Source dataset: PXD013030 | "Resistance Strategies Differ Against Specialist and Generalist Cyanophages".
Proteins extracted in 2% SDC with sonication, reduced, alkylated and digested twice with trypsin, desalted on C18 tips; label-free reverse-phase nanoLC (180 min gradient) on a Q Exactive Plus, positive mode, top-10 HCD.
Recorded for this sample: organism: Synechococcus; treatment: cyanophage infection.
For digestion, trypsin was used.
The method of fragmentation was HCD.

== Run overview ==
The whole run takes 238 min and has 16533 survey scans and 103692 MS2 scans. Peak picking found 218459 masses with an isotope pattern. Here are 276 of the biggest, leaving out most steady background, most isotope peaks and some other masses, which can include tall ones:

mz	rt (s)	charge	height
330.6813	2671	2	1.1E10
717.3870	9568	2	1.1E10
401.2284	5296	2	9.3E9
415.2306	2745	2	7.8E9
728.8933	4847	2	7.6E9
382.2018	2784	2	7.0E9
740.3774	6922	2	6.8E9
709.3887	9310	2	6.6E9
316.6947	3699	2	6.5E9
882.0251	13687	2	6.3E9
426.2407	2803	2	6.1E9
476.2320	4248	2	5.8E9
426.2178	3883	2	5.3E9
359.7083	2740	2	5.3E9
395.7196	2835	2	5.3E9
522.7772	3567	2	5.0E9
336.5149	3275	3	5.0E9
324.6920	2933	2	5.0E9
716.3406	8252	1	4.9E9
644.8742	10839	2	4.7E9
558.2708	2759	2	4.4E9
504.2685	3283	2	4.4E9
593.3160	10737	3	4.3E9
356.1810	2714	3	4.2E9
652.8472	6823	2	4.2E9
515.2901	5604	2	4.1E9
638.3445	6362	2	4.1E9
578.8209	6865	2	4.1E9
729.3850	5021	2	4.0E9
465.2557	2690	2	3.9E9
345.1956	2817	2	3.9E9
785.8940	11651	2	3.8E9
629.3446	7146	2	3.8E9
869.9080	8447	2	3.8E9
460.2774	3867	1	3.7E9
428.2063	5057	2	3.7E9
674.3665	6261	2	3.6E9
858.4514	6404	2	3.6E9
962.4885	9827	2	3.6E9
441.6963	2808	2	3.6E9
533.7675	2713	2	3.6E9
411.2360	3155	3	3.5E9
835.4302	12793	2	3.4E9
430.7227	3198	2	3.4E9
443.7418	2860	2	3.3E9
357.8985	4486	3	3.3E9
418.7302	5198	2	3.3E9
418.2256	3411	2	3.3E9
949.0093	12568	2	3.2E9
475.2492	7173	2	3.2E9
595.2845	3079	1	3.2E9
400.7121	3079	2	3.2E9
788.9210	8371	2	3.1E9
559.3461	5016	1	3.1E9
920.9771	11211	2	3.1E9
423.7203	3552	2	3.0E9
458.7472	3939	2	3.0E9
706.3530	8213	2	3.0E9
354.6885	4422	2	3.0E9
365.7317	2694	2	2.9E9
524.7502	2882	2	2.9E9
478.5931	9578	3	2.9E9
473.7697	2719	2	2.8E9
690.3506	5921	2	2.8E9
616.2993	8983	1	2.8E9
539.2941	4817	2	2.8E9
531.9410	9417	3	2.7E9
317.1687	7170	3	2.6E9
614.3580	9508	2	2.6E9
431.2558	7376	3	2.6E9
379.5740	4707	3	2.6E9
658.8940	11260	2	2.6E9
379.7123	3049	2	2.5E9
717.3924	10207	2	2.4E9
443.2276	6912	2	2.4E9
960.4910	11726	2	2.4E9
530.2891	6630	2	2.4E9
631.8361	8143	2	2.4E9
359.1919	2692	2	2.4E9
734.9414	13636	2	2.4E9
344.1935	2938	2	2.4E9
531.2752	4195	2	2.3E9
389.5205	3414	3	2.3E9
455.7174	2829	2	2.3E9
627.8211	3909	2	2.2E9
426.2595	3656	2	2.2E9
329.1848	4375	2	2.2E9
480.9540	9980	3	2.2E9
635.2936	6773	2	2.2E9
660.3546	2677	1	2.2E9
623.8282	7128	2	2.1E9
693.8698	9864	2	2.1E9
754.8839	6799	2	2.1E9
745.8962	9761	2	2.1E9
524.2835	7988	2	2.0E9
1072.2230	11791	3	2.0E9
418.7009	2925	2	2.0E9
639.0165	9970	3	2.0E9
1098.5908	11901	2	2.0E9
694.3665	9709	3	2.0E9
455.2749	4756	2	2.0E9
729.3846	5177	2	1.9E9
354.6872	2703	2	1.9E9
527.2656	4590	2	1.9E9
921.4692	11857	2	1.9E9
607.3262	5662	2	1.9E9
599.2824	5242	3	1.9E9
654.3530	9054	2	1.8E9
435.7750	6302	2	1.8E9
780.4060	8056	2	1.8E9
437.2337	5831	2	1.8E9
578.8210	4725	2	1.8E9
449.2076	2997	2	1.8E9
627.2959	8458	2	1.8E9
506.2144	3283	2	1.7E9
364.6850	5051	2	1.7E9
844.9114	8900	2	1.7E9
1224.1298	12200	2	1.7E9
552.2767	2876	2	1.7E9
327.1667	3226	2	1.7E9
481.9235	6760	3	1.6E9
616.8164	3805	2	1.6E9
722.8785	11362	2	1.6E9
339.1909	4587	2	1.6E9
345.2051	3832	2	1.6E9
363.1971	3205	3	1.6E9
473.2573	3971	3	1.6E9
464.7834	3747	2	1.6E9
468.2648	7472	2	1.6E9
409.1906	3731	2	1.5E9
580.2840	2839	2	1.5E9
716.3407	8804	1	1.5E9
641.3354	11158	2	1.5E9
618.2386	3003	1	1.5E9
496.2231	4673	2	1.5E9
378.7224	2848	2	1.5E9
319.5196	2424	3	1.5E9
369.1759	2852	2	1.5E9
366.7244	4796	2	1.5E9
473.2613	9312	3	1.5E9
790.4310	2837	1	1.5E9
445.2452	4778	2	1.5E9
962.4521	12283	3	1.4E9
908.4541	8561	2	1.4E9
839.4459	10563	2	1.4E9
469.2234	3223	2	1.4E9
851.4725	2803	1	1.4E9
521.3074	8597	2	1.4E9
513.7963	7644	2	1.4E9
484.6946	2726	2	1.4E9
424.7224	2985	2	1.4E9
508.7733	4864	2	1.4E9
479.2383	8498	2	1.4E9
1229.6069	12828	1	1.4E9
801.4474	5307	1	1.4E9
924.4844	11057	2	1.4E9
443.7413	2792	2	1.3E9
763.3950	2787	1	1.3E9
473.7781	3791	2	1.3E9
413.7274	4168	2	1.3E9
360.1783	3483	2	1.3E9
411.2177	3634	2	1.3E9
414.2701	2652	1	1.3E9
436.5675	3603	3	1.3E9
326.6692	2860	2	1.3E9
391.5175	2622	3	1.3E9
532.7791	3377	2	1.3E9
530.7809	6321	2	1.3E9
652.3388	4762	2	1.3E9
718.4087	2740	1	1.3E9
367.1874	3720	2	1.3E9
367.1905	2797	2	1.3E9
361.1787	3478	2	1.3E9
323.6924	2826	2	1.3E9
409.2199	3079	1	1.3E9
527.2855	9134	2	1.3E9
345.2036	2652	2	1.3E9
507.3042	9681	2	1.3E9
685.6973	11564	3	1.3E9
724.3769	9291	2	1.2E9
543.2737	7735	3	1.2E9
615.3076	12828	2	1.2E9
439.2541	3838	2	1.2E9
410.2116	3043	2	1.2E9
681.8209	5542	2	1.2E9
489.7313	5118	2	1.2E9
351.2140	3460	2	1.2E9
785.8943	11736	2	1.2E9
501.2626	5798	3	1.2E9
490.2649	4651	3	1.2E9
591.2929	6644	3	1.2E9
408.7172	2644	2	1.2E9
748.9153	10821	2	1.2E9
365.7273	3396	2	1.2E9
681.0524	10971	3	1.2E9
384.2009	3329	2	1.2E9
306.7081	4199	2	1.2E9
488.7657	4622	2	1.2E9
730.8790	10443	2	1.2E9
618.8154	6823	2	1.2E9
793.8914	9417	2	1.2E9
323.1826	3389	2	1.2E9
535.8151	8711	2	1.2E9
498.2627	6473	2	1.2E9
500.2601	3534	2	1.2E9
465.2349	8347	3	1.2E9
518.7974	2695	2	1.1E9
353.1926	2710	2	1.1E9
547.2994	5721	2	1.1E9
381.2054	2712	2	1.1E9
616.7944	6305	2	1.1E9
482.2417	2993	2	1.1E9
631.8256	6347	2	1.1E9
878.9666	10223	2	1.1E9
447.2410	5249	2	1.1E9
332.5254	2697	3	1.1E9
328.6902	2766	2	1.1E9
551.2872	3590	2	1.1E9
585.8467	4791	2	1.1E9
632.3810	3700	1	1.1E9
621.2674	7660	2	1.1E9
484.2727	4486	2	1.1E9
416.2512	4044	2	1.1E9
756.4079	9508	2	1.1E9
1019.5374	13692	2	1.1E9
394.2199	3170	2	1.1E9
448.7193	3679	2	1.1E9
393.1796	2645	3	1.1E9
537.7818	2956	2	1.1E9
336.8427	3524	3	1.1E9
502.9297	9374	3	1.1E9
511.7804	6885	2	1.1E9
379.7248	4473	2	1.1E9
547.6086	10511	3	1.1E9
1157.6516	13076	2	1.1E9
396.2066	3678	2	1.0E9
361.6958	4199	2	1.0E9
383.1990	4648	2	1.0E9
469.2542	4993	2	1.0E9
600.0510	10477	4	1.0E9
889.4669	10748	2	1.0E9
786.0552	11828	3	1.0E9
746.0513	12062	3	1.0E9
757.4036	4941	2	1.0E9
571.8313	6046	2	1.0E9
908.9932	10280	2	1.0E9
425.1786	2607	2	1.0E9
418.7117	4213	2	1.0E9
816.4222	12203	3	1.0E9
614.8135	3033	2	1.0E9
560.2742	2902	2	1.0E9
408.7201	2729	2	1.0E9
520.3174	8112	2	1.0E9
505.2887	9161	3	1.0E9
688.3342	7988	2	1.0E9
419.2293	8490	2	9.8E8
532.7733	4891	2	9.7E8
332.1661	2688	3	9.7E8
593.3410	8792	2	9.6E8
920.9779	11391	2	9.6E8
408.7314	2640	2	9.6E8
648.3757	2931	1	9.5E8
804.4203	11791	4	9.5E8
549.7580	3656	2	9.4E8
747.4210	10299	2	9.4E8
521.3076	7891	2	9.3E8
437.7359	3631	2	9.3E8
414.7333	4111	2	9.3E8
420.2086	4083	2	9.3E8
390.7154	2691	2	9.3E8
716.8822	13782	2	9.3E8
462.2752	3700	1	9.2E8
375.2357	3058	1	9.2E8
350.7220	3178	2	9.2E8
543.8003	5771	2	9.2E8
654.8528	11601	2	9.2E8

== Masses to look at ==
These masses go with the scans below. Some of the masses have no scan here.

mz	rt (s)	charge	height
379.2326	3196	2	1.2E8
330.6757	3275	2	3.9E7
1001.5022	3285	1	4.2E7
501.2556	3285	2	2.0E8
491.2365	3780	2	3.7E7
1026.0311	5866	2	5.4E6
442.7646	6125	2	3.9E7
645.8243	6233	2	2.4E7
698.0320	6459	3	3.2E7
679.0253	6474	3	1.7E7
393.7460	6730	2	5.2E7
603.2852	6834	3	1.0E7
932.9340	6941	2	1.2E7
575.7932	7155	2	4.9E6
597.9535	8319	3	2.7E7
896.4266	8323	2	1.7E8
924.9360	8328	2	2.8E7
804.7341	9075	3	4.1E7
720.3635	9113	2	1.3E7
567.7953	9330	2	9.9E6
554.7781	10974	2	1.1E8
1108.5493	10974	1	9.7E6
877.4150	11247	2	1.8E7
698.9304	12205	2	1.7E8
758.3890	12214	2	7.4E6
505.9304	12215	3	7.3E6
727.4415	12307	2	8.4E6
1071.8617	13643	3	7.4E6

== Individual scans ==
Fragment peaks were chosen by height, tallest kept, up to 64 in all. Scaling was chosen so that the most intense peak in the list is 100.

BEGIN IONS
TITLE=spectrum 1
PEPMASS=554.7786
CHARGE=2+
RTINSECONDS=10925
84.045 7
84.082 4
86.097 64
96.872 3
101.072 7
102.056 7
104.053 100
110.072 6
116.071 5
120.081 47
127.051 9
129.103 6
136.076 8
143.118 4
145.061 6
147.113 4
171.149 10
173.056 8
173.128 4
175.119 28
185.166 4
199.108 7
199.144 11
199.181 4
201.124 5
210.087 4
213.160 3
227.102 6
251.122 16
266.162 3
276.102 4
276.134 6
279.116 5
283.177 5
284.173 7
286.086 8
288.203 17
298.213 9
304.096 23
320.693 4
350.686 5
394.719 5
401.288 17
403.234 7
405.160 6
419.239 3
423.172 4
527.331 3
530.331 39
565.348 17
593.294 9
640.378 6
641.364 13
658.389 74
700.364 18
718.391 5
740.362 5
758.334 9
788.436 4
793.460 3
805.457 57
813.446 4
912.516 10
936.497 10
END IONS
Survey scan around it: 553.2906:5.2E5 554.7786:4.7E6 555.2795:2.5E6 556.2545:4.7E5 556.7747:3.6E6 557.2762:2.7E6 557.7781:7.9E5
Explained peaks: 84.05 is immonium E-H2O; 86.10 is immonium L/I; 101.07 is immonium Q; 102.06 is immonium E; 104.05 is immonium M; 120.08 is immonium F; 145.06 is a2; 173.06 is b2; 175.12 is y1; 251.12 is internal-MF-CO; 276.10 is a3; 276.13 is internal-FQ; 279.12 is internal-MF; 286.09 is b3-H2O; 288.20 is y2; 304.10 is b3; 320.69 is y5-H2O++; 394.72 is y6-NH3++; 401.29 is y3; 403.23 is y6++; 530.33 is y4; 640.38 is y5-H2O; 641.36 is y5-NH3; 658.39 is y5; 788.44 is y6-NH3; 805.46 is y6; 936.50 is y7
Top candidate: GDMFQELLR
Certainty: 99%

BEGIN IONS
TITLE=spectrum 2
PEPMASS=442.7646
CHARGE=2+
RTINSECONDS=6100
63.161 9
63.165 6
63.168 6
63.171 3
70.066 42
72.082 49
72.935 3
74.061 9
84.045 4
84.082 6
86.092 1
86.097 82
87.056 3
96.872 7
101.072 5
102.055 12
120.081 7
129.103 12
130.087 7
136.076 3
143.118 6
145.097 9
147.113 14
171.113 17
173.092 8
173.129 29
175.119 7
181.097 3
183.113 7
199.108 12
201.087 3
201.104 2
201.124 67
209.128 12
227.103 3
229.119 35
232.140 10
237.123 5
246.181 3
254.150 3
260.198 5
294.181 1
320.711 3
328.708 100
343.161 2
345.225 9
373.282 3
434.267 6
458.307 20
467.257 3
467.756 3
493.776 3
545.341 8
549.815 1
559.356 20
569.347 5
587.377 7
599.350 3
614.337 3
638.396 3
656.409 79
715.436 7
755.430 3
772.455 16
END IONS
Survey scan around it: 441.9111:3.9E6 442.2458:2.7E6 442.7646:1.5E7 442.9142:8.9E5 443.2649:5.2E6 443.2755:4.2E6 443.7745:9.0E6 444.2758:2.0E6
Explained peaks: 70.07 is immonium P; 72.08 is immonium V; 74.06 is immonium T; 84.05 is immonium E-H2O; 86.10 is immonium L/I; 102.06 is immonium E; 143.12 is internal-LG-CO; 171.11 is internal-LG; 175.12 is y1; 181.10 is internal-PT-H2O; 199.11 is internal-PT; 201.12 is a2; 227.10 is internal-EP; 229.12 is b2; 232.14 is y2; 328.71 is y6++; 345.23 is y3; 458.31 is y4; 559.36 is y5; 638.40 is y6-H2O; 656.41 is y6
Top candidate: VEPTLLGR
Certainty: 99%

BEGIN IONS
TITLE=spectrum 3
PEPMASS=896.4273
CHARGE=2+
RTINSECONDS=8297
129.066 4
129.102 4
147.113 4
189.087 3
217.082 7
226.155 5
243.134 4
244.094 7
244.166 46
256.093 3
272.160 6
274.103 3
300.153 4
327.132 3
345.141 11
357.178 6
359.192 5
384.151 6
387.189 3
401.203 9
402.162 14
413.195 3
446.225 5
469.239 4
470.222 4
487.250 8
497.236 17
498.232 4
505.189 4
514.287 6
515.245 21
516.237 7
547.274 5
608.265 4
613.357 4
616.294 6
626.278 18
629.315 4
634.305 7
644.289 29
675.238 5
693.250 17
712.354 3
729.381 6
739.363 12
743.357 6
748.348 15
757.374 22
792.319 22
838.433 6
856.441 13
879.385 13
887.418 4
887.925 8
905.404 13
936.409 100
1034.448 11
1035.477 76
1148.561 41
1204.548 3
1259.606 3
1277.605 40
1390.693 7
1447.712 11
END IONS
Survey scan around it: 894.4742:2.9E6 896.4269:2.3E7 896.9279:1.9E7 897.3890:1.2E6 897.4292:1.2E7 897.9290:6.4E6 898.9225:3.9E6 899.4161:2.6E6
Explained peaks: 129.07 is b2; 129.10 is y1-H2O; 147.11 is y1; 189.09 is internal-ST; 217.08 is internal-DT; 226.16 is y2-H2O; 243.13 is internal-LE; 244.09 is b3; 244.17 is y2; 256.09 is internal-DTG-H2O; 272.16 is internal-TGL; 274.10 is internal-DTG; 300.15 is internal-GLE; 327.13 is b4-H2O; 345.14 is b4; 359.19 is y3; 384.15 is b5-H2O; 387.19 is internal-DTGL; 401.20 is internal-TGLE; 402.16 is b5; 446.23 is y4; 487.25 is a6; 497.24 is b6-H2O; 515.25 is b6; 547.27 is y5; 616.29 is y6-H2O; 626.28 is b7-H2O; 634.31 is y6; 644.29 is b7; 729.38 is a8; 739.36 is b8-H2O; 748.35 is y7; 757.37 is b8; 838.43 is b9-H2O; 856.44 is b9; 879.39 is y8; 887.42 is prec-H2O++; 887.93 is prec-H2O++ M+1; 936.41 is y9; 1035.48 is y10; 1148.56 is y11; 1277.61 is y12; 1390.69 is y13; 1447.71 is y14
Top candidate: GADTGLEIVGMNSTSDPK
Certainty: 99%

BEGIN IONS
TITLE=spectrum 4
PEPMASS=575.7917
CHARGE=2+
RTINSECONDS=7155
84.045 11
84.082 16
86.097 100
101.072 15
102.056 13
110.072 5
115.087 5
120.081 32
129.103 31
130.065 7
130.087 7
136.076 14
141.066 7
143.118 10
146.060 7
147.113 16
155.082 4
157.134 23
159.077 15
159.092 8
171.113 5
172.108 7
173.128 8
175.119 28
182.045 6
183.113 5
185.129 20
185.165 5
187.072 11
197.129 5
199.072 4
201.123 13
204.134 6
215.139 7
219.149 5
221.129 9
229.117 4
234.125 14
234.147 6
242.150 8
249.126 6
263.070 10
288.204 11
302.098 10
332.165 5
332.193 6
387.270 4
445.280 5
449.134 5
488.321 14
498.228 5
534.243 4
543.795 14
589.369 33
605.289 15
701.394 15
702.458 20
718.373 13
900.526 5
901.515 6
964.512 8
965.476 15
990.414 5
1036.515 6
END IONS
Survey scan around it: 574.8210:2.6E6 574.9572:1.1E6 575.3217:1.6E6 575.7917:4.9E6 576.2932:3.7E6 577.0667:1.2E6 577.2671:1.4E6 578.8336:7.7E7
Explained peaks: 84.05 is immonium E-H2O; 86.10 is immonium L/I; 102.06 is immonium E; 159.08 is a2; 175.12 is y1; 187.07 is b2; 288.20 is y2; 302.10 is b3; 387.27 is y3; 449.13 is b4; 488.32 is y4; 543.80 is prec-CH4SO++; 589.37 is y5; 702.46 is y6; 964.51 is y8
Top candidate: GEDM[Oxidation]LTTVLR
Certainty: 99%

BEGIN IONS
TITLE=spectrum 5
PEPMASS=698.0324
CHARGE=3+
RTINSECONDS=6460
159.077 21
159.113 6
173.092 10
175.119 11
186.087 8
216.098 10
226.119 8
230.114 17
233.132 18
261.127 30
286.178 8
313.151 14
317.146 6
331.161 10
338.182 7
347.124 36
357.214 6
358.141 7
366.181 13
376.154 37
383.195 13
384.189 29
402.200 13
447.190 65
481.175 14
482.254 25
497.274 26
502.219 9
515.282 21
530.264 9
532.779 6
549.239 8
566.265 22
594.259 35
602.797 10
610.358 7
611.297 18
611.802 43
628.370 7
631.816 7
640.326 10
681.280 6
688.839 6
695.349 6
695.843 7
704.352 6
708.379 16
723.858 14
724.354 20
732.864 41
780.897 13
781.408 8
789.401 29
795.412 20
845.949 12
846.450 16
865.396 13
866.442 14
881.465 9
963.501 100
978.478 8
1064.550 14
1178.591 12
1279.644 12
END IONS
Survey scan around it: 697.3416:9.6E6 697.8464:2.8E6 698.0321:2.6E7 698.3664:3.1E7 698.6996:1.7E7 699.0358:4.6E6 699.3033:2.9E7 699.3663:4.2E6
Explained peaks: 159.08 is b2; 173.09 is internal-AT; 175.12 is y1; 186.09 is internal-GQ; 216.10 is internal-TN; 230.11 is b3; 286.18 is internal-TAL; 313.15 is b4-H2O; 317.15 is internal-TNT; 331.16 is b4; 338.18 is y2; 357.21 is internal-ATAL; 384.19 is b5-H2O; 402.20 is b5; 482.25 is y9++; 497.27 is b6-H2O; 515.28 is b6; 532.78 is y10++; 610.36 is b7-H2O; 628.37 is b7; 631.82 is y12-NH3++; 640.33 is y12++; 695.35 is y13-H2O++; 695.84 is y13-NH3++; 704.35 is y13++; 708.38 is y6; 723.86 is y14-H2O++; 724.35 is y14-NH3++; 732.86 is y14++; 780.90 is y15-NH3++; 789.40 is y15++; 795.41 is y7; 845.95 is y16++; 846.45 is y16++ M+1; 866.44 is y8; 881.47 is y17++; 963.50 is y9; 1064.55 is y10; 1178.59 is y11; 1279.64 is y12
Top candidate: SAATALIGQTNTPASGGAK[Carbamidomethyl]YR
Certainty: 70%

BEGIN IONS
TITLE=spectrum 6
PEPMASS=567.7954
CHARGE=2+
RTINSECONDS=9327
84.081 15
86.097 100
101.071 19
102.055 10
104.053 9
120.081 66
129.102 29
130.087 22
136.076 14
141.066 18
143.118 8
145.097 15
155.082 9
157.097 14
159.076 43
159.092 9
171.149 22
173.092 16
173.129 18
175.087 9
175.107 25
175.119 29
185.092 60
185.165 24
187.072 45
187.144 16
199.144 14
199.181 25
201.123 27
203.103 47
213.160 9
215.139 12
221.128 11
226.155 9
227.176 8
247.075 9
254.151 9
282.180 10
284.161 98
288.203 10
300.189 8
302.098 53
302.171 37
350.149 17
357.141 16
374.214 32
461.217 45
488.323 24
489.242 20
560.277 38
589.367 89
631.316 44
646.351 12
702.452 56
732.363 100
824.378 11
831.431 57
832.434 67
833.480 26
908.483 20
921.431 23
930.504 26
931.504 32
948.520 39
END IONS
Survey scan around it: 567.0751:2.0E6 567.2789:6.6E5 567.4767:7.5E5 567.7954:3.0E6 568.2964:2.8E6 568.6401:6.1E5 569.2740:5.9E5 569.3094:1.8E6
Relative to scan 4, this peptide measures about 15.99 Da lighter. The peaks in common include that scan's b2, b3, y1, y2, y4, y5 and y6. Shifted by that mass: that scan's y8 to 948.52.
Explained peaks: 86.10 is immonium L/I; 102.06 is immonium E; 104.05 is immonium M; 159.08 is a2; 175.12 is y1; 187.07 is b2; 284.16 is internal-TTV-H2O; 288.20 is y2; 302.10 is b3; 302.17 is internal-TTV; 488.32 is y4; 589.37 is y5; 702.45 is y6; 930.50 is y8-H2O; 948.52 is y8
Top candidate: GEDMLTTVLR
Certainty: 99%

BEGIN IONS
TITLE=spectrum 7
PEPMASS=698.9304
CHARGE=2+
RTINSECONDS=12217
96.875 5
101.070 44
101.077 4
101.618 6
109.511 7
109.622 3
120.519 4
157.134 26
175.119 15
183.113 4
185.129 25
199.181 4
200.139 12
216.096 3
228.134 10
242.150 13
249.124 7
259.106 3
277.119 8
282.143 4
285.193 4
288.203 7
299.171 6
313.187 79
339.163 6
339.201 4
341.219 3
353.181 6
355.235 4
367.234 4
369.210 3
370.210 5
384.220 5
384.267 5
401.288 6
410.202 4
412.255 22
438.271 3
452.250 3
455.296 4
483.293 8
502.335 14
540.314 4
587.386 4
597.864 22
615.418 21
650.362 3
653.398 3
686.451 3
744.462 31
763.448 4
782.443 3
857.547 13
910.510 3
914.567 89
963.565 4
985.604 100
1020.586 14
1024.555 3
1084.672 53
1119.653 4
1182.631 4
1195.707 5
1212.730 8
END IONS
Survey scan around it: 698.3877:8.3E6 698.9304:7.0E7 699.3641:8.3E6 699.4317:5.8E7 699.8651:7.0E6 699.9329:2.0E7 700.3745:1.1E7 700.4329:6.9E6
Explained peaks: 101.07 is immonium Q; 157.13 is a2; 175.12 is y1; 185.13 is b2; 200.14 is internal-QV-CO; 228.13 is internal-QV; 242.15 is internal-LQ; 285.19 is a3; 288.20 is y2; 299.17 is internal-QVA; 313.19 is b3; 341.22 is internal-LQV; 401.29 is y3; 412.26 is b4; 455.30 is a5; 483.29 is b5; 502.34 is y4; 540.31 is b6; 597.86 is y11-H2O++; 615.42 is y5; 653.40 is b7; 744.46 is y6; 782.44 is b8; 857.55 is y7; 914.57 is y8; 985.60 is y9; 1084.67 is y10; 1195.71 is y11-NH3; 1212.73 is y11
Top candidate: ALQVAGLEITLIR
Certainty: 99%
Apparently also in the isolation window: EFVGGGYVTVLVR (2+), giving 277.12 is b2; 587.39 is y5; 686.45 is y6; 963.57 is y9; 1020.59 is y10; 1119.65 is y11

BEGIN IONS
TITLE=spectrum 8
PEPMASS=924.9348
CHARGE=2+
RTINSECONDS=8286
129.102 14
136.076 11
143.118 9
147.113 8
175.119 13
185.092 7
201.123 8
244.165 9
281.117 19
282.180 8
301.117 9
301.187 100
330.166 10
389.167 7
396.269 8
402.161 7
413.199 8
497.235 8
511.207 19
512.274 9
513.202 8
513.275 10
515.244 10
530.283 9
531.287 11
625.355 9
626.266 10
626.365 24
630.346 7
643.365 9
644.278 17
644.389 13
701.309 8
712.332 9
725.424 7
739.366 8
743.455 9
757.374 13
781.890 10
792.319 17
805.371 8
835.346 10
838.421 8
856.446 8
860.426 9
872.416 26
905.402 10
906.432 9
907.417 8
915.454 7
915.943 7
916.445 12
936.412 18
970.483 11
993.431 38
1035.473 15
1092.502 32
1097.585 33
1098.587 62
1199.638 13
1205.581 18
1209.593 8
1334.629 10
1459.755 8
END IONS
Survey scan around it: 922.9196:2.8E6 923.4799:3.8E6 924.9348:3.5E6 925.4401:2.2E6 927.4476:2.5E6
Explained peaks: 129.10 is y1-H2O; 147.11 is y1; 244.17 is y2; 402.16 is b5; 497.24 is b6-H2O; 515.24 is b6; 739.37 is b8-H2O; 757.37 is b8; 805.37 is y7; 838.42 is b9-H2O; 856.45 is b9; 915.94 is prec-H2O++; 916.45 is prec-H2O++ M+1; 936.41 is y8; 993.43 is y9; 1092.50 is y10; 1205.58 is y11; 1334.63 is y12
Top candidate: GADTGLEIVGMNSTSD[Carbamidomethyl]PK
Certainty: 35%

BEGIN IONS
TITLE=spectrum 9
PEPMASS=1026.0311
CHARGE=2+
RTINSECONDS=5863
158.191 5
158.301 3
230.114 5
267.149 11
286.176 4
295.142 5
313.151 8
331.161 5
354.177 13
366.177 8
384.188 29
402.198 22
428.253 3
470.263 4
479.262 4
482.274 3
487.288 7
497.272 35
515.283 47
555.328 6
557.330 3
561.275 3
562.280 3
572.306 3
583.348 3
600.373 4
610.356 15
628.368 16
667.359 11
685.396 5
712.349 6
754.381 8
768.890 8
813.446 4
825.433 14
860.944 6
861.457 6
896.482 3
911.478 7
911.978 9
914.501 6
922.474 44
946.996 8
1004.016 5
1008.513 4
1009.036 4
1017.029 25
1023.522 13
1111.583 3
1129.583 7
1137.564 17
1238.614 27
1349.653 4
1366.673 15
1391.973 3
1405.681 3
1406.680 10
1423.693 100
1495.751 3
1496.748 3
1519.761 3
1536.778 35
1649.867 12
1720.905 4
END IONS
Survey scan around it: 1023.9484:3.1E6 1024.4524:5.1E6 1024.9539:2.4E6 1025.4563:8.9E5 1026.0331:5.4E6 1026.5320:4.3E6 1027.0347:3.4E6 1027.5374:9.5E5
Explained peaks: none
Top candidate: unassigned

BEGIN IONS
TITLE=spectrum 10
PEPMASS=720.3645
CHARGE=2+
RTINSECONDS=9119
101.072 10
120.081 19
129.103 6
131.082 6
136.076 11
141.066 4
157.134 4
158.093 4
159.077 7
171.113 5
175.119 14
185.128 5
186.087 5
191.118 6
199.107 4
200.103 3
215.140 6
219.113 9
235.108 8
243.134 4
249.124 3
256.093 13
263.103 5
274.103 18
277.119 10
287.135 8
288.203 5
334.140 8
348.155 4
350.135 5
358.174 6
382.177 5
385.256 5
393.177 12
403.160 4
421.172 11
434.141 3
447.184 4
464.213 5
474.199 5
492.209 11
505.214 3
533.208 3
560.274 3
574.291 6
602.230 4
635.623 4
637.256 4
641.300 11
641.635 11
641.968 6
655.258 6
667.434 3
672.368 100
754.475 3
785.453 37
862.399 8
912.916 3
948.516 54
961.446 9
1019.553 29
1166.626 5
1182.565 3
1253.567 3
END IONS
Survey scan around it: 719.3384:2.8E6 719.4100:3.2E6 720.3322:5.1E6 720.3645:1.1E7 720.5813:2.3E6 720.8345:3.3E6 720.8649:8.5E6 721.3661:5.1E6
Explained peaks: 120.08 is immonium F; 131.08 is a2; 136.08 is immonium Y; 141.07 is b2-H2O; 158.09 is y1-NH3; 159.08 is b2; 175.12 is y1; 191.12 is internal-FA-CO; 219.11 is internal-FA; 235.11 is internal-AY; 256.09 is b3-H2O; 263.10 is internal-DF; 274.10 is b3; 287.14 is y2-NH3; 334.14 is internal-DFA; 350.14 is internal-SDF; 382.18 is internal-FAY; 393.18 is a4; 403.16 is b4-H2O; 421.17 is b4; 464.21 is a5; 474.20 is b5-H2O; 492.21 is b5; 637.26 is b6-H2O; 672.37 is y6; 785.45 is y7; 948.52 is y8; 1019.55 is y9; 1166.63 is y10
Top candidate: ASDFAYLPATVER
Certainty: 99%

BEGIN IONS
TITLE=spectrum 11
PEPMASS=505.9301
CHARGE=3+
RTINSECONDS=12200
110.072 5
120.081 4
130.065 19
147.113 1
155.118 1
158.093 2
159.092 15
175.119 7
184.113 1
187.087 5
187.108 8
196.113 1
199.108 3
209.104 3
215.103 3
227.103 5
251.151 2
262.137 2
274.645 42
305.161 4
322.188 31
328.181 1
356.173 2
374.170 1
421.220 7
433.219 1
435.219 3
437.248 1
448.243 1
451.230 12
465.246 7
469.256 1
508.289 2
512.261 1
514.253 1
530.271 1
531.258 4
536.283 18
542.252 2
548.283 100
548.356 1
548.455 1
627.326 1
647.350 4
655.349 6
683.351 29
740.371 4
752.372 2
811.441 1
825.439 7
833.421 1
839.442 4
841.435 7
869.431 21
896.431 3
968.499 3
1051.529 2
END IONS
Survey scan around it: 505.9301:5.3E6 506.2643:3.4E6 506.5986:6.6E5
Explained peaks: 110.07 is immonium H; 120.08 is immonium F; 158.09 is y1-NH3; 159.09 is immonium W; 175.12 is y1; 187.11 is a2; 199.11 is internal-PE-CO; 209.10 is internal-HA; 215.10 is b2; 227.10 is internal-PE; 251.15 is internal-IH; 274.65 is y4++; 305.16 is y2-NH3; 322.19 is y2; 356.17 is internal-HAF; 374.17 is internal-PEF; 433.22 is y3-H2O; 435.22 is b7++; 437.25 is a4; 451.23 is y3; 465.25 is b4; 469.26 is internal-IHAF; 508.29 is a5; 530.27 is y4-H2O; 531.26 is y4-NH3; 536.28 is b5; 542.25 is internal-HAFW; 548.28 is y4; 647.35 is y5; 683.35 is b6; 841.44 is a7; 869.43 is b7; 968.50 is b8; 1051.53 is y8
Top candidate: DVIHAFWVPEFR
Certainty: 99%

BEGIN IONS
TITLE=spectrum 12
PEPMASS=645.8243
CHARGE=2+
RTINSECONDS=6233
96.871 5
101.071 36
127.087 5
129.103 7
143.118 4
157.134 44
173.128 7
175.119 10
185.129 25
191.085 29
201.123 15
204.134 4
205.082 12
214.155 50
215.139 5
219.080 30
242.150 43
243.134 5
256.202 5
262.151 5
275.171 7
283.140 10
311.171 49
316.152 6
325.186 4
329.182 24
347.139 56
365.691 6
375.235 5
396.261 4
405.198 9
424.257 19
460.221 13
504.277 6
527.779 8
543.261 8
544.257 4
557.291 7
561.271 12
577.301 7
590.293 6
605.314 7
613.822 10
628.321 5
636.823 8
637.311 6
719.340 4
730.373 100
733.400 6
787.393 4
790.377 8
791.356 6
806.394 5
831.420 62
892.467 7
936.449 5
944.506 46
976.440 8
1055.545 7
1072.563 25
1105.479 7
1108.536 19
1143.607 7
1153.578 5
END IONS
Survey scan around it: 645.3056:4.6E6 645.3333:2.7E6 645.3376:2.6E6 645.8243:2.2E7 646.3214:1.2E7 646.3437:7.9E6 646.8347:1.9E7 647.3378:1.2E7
Explained peaks: 101.07 is immonium Q; 173.13 is internal-LS-CO; 175.12 is y1; 191.09 is a2; 201.12 is internal-LS; 214.16 is internal-QL-CO; 215.14 is internal-LT; 219.08 is b2; 242.15 is internal-QL; 243.13 is internal-EL; 262.15 is y2; 283.14 is b3-CH4SO; 347.14 is b3; 365.69 is y6++; 375.24 is y3; 460.22 is b4; 504.28 is y4; 527.78 is y9-H2O++; 543.26 is b5-H2O; 561.27 is b5; 613.82 is prec-CH4SO++; 636.82 is prec-H2O++; 637.31 is prec-NH3++; 730.37 is y6; 831.42 is y7; 944.51 is y8; 1055.55 is y9-NH3; 1072.56 is y9; 1143.61 is y10
Top candidate: M[Oxidation]AQLTPEELSR
Certainty: 99%

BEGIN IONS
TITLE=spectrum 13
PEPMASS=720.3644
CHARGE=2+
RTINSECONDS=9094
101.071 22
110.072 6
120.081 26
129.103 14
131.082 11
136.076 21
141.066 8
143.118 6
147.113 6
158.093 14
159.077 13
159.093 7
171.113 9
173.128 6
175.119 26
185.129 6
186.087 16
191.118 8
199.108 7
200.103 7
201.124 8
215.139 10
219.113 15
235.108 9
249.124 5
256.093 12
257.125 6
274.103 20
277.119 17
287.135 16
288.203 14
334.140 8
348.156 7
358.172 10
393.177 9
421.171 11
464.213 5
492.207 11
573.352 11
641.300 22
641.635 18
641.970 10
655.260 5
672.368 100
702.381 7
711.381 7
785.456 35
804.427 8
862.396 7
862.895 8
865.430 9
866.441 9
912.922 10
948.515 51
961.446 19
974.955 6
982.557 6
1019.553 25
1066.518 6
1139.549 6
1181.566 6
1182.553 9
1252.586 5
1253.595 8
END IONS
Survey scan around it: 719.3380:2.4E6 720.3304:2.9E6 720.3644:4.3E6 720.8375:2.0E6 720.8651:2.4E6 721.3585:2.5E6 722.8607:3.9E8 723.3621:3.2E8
The same precursor as scan 10 and at about the same time. Recurring here: that scan's b3, b4, b5, y1, y6, y7, y8 and y9.
Explained peaks: 120.08 is immonium F; 131.08 is a2; 136.08 is immonium Y; 141.07 is b2-H2O; 158.09 is y1-NH3; 159.08 is b2; 173.13 is internal-TV-CO; 175.12 is y1; 191.12 is internal-FA-CO; 201.12 is internal-TV; 219.11 is internal-FA; 235.11 is internal-AY; 256.09 is b3-H2O; 274.10 is b3; 287.14 is y2-NH3; 334.14 is internal-DFA; 393.18 is a4; 421.17 is b4; 464.21 is a5; 492.21 is b5; 672.37 is y6; 785.46 is y7; 948.52 is y8; 1019.55 is y9
Top candidate: ASDFAYLPATVER
Certainty: 99%

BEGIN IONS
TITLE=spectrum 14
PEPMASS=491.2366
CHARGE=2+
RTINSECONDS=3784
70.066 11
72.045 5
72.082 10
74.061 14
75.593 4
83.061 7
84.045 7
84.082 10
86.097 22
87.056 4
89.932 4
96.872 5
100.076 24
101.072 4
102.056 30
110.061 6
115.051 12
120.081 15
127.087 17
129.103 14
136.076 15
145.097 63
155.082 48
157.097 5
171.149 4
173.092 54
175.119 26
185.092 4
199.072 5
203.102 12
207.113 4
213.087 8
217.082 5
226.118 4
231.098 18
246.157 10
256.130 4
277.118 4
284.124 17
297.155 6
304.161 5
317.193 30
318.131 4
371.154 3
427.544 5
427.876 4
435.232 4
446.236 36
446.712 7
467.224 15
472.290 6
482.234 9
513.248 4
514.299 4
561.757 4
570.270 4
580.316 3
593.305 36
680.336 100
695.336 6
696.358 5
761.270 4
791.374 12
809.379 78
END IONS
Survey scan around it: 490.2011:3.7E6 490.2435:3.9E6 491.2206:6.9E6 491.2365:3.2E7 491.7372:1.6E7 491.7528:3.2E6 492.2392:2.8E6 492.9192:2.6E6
Explained peaks: 74.06 is immonium T; 84.05 is immonium E-H2O; 102.06 is immonium E; 120.08 is immonium F; 145.10 is a2; 155.08 is b2-H2O; 173.09 is b2; 175.12 is y1; 199.07 is internal-ES-H2O; 203.10 is internal-TE-CO; 213.09 is internal-TE-H2O; 217.08 is internal-ES; 231.10 is internal-TE; 246.16 is y2; 277.12 is internal-FE; 284.12 is b3-H2O; 297.16 is y5++; 317.19 is y3; 318.13 is internal-TES; 371.15 is b4-H2O; 446.24 is y4; 446.71 is y8-H2O++; 482.23 is prec-H2O++; 593.31 is y5; 680.34 is y6; 791.37 is y7-H2O; 809.38 is y7
Top candidate: ATESFEAAR
Certainty: 99%

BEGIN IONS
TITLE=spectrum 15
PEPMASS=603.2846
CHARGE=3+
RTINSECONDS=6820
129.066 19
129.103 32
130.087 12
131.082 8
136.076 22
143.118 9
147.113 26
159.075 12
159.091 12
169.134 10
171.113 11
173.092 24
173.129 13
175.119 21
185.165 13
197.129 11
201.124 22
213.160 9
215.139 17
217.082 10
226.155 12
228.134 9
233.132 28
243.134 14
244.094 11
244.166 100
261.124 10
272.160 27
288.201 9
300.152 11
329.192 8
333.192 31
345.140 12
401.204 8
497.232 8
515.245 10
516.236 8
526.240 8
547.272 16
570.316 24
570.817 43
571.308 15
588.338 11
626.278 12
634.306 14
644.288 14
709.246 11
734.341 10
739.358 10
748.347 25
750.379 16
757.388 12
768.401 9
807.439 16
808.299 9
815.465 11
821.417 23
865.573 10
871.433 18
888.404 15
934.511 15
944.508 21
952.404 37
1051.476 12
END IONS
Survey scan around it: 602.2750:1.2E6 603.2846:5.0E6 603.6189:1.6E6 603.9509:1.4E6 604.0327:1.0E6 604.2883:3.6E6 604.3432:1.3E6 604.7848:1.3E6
Against scan 3, this peptide measures about 15.99 Da heavier. Shared peaks include that scan's b4, b6, b7, y1, y2, y5, y6 and y7. Moved by the same mass: scan 3's y9 to 952.40, y10 to 1051.48.
Explained peaks: 129.07 is b2; 129.10 is y1-H2O; 130.09 is y1-NH3; 147.11 is y1; 226.16 is y2-H2O; 244.09 is b3; 244.17 is y2; 272.16 is internal-TGL; 345.14 is b4; 401.20 is internal-TGLE; 497.23 is b6-H2O; 515.25 is b6; 526.24 is y10++; 547.27 is y5; 626.28 is b7-H2O; 634.31 is y6; 644.29 is b7; 739.36 is b8-H2O; 748.35 is y7; 888.40 is y9-CH4SO; 952.40 is y9; 1051.48 is y10
Top candidate: GADTGLEIVGM[Oxidation]NSTSDPK
Certainty: 99%

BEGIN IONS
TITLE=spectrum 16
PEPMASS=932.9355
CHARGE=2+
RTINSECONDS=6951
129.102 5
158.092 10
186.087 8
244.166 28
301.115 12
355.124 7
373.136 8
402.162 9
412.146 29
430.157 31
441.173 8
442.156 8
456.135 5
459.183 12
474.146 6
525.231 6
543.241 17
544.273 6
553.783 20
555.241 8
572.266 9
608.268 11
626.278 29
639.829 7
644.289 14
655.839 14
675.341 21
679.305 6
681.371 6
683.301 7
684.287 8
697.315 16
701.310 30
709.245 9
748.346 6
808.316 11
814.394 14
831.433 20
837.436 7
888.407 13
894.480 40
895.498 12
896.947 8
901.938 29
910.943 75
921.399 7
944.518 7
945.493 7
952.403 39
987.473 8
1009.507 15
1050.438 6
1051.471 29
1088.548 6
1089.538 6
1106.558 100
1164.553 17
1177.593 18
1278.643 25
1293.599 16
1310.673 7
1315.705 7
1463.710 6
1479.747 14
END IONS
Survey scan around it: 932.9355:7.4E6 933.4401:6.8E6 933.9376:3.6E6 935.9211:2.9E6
Against scan 15, the neutral mass is about 57.02 Da heavier. The peaks in common include that scan's y2, y7, y9 and y10. Shifted by that mass: scan 15's b2 to 186.09, b3 to 301.12, b4 to 402.16, b6 to 572.27, b7 to 701.31.
Explained peaks: 129.10 is y1-H2O; 158.09 is a2; 186.09 is b2; 244.17 is y2; 301.12 is b3; 402.16 is b4; 441.17 is b5-H2O; 459.18 is b5; 544.27 is a6; 572.27 is b6; 683.30 is b7-H2O; 701.31 is b7; 748.35 is y7; 814.39 is b8; 888.41 is y9-CH4SO; 952.40 is y9; 987.47 is y10-CH4SO; 1051.47 is y10; 1164.55 is y11; 1293.60 is y12; 1463.71 is y14
Top candidate: [Carbamidomethyl]-GADTGLEIVGM[Oxidation]NSTSDPK
Certainty: 60%

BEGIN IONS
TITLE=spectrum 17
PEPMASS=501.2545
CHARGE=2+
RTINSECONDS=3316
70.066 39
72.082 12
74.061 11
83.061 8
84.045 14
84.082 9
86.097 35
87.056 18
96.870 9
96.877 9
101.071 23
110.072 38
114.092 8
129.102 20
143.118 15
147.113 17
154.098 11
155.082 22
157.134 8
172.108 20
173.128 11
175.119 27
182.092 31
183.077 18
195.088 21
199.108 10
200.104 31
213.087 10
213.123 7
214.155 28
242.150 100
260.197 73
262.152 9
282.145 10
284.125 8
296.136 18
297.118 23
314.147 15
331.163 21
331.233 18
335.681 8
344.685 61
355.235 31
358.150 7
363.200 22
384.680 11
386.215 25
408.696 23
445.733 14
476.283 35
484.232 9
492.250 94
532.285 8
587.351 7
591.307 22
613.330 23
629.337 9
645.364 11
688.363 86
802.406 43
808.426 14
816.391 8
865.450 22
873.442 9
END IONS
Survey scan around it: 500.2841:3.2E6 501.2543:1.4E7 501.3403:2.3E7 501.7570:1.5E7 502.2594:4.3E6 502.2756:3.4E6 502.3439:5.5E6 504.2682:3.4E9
Explained peaks: 70.07 is immonium P; 74.06 is immonium T; 84.05 is immonium Q-NH3; 86.10 is immonium L/I; 87.06 is immonium N; 101.07 is a1; 172.11 is a2; 175.12 is y1; 182.09 is b2-H2O; 183.08 is b2-NH3; 200.10 is b2; 213.09 is internal-PD; 262.15 is y2; 296.14 is b3-H2O; 297.12 is b3-NH3; 314.15 is b3; 335.68 is y6-H2O++; 344.69 is y6++; 363.20 is y3; 476.28 is y4; 492.25 is prec-H2O++; 591.31 is y5; 688.36 is y6; 802.41 is y7; 873.44 is y8
Top candidate: QANPDLTSR
Certainty: 99%
Apparently also in the isolation window: HGYLVGSNR (2+), giving 195.09 is b2; 358.15 is b3; 532.29 is y5; 645.36 is y6; 808.43 is y7; 865.45 is y8

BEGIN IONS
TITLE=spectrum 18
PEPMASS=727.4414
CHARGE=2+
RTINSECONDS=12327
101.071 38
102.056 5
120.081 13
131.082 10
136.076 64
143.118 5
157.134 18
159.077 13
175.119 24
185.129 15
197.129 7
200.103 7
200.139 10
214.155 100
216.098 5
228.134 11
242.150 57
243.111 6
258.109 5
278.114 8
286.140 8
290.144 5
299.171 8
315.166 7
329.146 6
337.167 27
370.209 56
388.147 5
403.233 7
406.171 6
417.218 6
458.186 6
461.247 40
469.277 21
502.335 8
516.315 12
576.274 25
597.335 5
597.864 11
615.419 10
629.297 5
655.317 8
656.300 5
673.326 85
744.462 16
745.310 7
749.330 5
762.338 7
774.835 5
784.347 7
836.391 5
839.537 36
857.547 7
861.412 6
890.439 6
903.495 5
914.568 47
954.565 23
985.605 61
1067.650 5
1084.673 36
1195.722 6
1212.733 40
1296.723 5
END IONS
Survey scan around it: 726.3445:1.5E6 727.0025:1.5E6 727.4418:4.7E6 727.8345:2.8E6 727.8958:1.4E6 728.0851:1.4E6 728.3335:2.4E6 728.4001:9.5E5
Compared with scan 7, this peptide measures about 57.02 Da heavier. The peaks in common include scan 7's y4, y5, y6, y7, y8, y9, y10 and y11. Shifted by that mass: scan 7's b2 to 242.15, b3 to 370.21, b4 to 469.28, b6 to 597.34.
Explained peaks: 101.07 is a1; 102.06 is immonium E; 175.12 is y1; 200.14 is internal-QV-CO; 214.16 is a2; 228.13 is internal-QV; 242.15 is b2; 299.17 is internal-QVA; 370.21 is b3; 469.28 is b4; 502.34 is y4; 597.34 is b6; 597.86 is y11-H2O++; 615.42 is y5; 744.46 is y6; 839.54 is y7-H2O; 857.55 is y7; 914.57 is y8; 985.61 is y9; 1067.65 is y10-NH3; 1084.67 is y10; 1212.73 is y11
Top candidate: [Carbamidomethyl]-ALQVAGLEITLIR
Certainty: 70%

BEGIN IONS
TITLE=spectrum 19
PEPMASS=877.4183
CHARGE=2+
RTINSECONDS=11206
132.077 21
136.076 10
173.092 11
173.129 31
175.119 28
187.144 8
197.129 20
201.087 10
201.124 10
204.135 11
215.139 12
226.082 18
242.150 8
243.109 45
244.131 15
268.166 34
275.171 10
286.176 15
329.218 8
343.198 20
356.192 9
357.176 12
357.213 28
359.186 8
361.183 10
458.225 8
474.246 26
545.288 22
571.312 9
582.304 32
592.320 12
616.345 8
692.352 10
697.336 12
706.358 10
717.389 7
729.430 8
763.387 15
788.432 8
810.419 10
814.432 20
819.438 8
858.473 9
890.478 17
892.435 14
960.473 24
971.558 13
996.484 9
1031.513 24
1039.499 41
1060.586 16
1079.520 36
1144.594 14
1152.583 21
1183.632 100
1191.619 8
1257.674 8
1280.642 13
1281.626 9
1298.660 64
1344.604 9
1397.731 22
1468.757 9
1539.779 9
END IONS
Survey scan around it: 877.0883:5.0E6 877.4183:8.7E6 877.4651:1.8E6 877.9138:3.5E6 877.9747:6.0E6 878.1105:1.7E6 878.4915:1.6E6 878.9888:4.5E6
Explained peaks: 175.12 is y1; 706.36 is y6; 819.44 is y7; 890.48 is y8; 1060.59 is y10; 1191.62 is y11
Top candidate: M[Oxidation]ANETMGIALGMIETR
Certainty: 55%
Lower-ranked matches: MANETM[Oxidation]GIALGMIETR, probability 35%
The doubt is over which residue is modified.
Apparently also in the isolation window: ITAAVDPDLELAAIADR (2+), giving 215.14 is b2; 286.18 is b3; 357.21 is b4; 361.18 is y3; 571.31 is b6; 616.35 is y6; 729.43 is y7; 858.47 is y8; 971.56 is y9; 1183.63 is y11; 1298.66 is y12; 1397.73 is y13; 1468.76 is y14

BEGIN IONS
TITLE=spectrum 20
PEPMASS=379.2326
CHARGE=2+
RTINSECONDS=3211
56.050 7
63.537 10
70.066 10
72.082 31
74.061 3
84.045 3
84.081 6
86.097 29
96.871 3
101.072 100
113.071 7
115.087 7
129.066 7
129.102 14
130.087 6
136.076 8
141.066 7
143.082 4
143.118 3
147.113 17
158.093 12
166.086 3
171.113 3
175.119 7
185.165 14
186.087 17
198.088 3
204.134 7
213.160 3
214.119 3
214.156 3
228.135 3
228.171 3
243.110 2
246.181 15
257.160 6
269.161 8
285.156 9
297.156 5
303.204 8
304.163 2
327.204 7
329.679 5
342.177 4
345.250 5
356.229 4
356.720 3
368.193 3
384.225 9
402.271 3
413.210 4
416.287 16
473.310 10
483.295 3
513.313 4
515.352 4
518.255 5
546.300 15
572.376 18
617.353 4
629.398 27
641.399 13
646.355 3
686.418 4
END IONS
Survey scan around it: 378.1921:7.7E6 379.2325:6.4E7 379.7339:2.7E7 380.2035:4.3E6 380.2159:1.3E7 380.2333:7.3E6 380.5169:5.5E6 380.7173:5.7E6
Explained peaks: none
Top candidate: no reliable match

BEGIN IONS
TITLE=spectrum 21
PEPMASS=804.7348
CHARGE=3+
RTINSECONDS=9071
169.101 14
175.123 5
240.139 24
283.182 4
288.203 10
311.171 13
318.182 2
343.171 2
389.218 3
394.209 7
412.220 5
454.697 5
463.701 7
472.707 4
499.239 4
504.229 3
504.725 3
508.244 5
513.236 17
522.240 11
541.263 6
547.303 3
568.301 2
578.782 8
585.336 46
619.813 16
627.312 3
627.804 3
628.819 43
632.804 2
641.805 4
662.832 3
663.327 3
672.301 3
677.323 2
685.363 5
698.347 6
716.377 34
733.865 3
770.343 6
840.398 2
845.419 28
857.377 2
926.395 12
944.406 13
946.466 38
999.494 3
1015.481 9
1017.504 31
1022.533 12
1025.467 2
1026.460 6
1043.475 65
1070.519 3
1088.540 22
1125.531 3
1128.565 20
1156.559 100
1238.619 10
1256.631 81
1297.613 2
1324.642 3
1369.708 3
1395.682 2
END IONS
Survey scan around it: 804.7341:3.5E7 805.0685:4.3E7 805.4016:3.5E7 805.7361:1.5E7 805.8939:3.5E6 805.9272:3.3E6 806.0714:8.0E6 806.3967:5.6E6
Explained peaks: 288.20 is y2; 311.17 is internal-PAAA; 343.17 is b3; 412.22 is internal-PAAAT; 463.70 is b9-H2O++; 472.71 is b9++; 513.24 is b10-H2O++; 522.24 is b10++; 541.26 is internal-PAAATE; 578.78 is b11++; 585.34 is y5; 619.81 is y12-H2O++; 627.31 is b12++; 628.82 is y12++; 662.83 is b13++; 685.36 is y13++; 698.35 is b14++; 716.38 is y6; 733.87 is b15++; 770.34 is b7; 840.40 is b17-NH3++; 845.42 is y7; 857.38 is b8; 926.40 is b9-H2O; 944.41 is b9; 946.47 is y8; 999.49 is y9-H2O; 1015.48 is a10; 1017.50 is y9; 1025.47 is b10-H2O; 1043.48 is b10; 1088.54 is y10; 1128.57 is a11; 1156.56 is b11; 1238.62 is y12-H2O; 1256.63 is y12; 1324.64 is b13; 1369.71 is y13; 1395.68 is b14
Top candidate: GERPQSDSSVIPAAATEMPAELR
Certainty: 99%

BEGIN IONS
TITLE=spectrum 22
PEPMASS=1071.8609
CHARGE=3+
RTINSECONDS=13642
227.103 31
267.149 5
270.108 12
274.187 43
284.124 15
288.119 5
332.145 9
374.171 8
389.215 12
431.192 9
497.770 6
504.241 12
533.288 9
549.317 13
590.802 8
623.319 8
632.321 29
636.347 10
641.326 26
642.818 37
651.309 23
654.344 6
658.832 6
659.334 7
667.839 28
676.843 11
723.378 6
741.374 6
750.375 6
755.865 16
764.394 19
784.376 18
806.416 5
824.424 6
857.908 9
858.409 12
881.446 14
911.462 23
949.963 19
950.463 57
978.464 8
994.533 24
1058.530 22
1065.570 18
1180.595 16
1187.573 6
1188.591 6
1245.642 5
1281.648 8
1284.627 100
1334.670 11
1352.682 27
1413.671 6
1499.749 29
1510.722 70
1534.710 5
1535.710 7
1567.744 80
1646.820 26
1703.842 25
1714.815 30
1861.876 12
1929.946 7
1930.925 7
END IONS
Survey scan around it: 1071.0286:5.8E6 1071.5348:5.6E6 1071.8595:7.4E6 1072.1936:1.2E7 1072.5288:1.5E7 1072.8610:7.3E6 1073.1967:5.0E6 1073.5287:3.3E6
Explained peaks: 227.10 is internal-PE; 270.11 is internal-ADT-H2O; 274.19 is y2; 284.12 is internal-GPE; 288.12 is internal-ADT; 374.17 is internal-PEF; 389.22 is y3; 431.19 is internal-FGPE; 497.77 is b10++; 504.24 is y4; 533.29 is b11++; 549.32 is b5; 590.80 is b12++; 632.32 is b13-H2O++; 636.35 is b6; 641.33 is b13++; 642.82 is y10++; 651.31 is y5; 667.84 is b14-H2O++; 676.84 is b14++; 723.38 is b7; 741.37 is b15-H2O++; 750.38 is b15++; 755.87 is y12++; 764.39 is y6; 784.38 is y13++; 806.42 is b8-H2O; 824.42 is b8; 857.91 is y14++; 858.41 is y14++ M+1; 881.45 is b9; 911.46 is y7; 994.53 is b10; 1058.53 is y8; 1065.57 is b11; 1180.60 is b12; 1187.57 is y9; 1281.65 is b13; 1284.63 is y10; 1334.67 is b14-H2O; 1352.68 is b14; 1413.67 is y11; 1499.75 is b15; 1510.72 is y12; 1567.74 is y13; 1646.82 is b16; 1703.84 is b17; 1714.82 is y14; 1861.88 is y15; 1929.95 is b19
Top candidate: ALNHLSSTGLADTAFFGPEPEFFLFDDVR
Certainty: 99%

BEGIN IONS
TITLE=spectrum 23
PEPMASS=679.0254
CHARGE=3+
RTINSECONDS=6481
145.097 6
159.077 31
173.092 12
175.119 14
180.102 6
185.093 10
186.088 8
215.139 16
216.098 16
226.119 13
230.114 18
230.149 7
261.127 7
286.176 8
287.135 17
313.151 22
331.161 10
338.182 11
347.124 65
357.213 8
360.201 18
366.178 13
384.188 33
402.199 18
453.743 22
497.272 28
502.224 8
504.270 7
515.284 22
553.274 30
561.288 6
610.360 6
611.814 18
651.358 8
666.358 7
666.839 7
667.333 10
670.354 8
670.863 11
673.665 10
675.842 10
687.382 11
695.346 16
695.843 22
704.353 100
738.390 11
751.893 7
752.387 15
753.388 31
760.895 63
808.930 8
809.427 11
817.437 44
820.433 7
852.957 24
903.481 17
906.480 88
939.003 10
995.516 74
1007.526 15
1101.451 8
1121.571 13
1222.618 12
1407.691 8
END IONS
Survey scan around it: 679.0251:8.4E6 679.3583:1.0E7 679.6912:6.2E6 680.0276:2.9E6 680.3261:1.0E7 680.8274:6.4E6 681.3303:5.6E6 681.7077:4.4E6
Explained peaks: 145.10 is internal-AT-CO; 159.08 is b2; 173.09 is internal-AT; 175.12 is y1; 186.09 is internal-GQ; 216.10 is internal-TN; 230.11 is b3; 286.18 is internal-TAL; 287.14 is internal-GQT; 313.15 is b4-H2O; 331.16 is b4; 338.18 is y2; 357.21 is internal-ATAL; 384.19 is b5-H2O; 402.20 is b5; 453.74 is y9++; 497.27 is b6-H2O; 504.27 is y10++; 515.28 is b6; 561.29 is y11++; 610.36 is b7-H2O; 611.81 is y12++; 651.36 is y6; 666.84 is y13-H2O++; 667.33 is y13-NH3++; 675.84 is y13++; 695.35 is y14-H2O++; 695.84 is y14-NH3++; 704.35 is y14++; 738.39 is y7; 751.89 is y15-H2O++; 752.39 is y15-NH3++; 760.90 is y15++; 808.93 is y16-NH3++; 809.43 is y8; 817.44 is y16++; 852.96 is y17++; 903.48 is y18++; 906.48 is y9; 939.00 is y19++; 1007.53 is y10; 1121.57 is y11; 1222.62 is y12; 1407.69 is y14
Top candidate: SAATALIGQTNTPASGGAKYR
Certainty: 99%

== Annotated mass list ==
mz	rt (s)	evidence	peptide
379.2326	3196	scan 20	no label
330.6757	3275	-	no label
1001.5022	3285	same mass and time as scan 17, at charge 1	QANPDLTSR
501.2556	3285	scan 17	QANPDLTSR
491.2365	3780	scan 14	ATESFEAAR
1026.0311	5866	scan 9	no label
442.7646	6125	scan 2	VEPTLLGR
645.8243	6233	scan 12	M[Oxidation]AQLTPEELSR
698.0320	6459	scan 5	SAATALIGQTNTPASGGAK[Carbamidomethyl]YR (uncertain)
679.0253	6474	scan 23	SAATALIGQTNTPASGGAKYR
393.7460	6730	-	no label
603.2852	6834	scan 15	GADTGLEIVGM[Oxidation]NSTSDPK
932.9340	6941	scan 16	[Carbamidomethyl]-GADTGLEIVGM[Oxidation]NSTSDPK (uncertain)
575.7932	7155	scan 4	GEDM[Oxidation]LTTVLR
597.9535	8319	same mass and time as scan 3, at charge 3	GADTGLEIVGMNSTSDPK
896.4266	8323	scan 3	GADTGLEIVGMNSTSDPK
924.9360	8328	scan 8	GADTGLEIVGMNSTSD[Carbamidomethyl]PK (only a guess)
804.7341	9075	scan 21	GERPQSDSSVIPAAATEMPAELR
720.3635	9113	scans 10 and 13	ASDFAYLPATVER
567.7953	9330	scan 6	GEDMLTTVLR
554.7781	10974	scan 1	GDMFQELLR
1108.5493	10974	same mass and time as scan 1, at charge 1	GDMFQELLR
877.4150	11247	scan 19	M[Oxidation]ANETMGIALGMIETR (site uncertain)
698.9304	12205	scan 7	ALQVAGLEITLIR
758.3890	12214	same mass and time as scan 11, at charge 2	DVIHAFWVPEFR
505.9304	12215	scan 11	DVIHAFWVPEFR
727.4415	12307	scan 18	[Carbamidomethyl]-ALQVAGLEITLIR (uncertain)
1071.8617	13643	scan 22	ALNHLSSTGLADTAFFGPEPEFFLFDDVR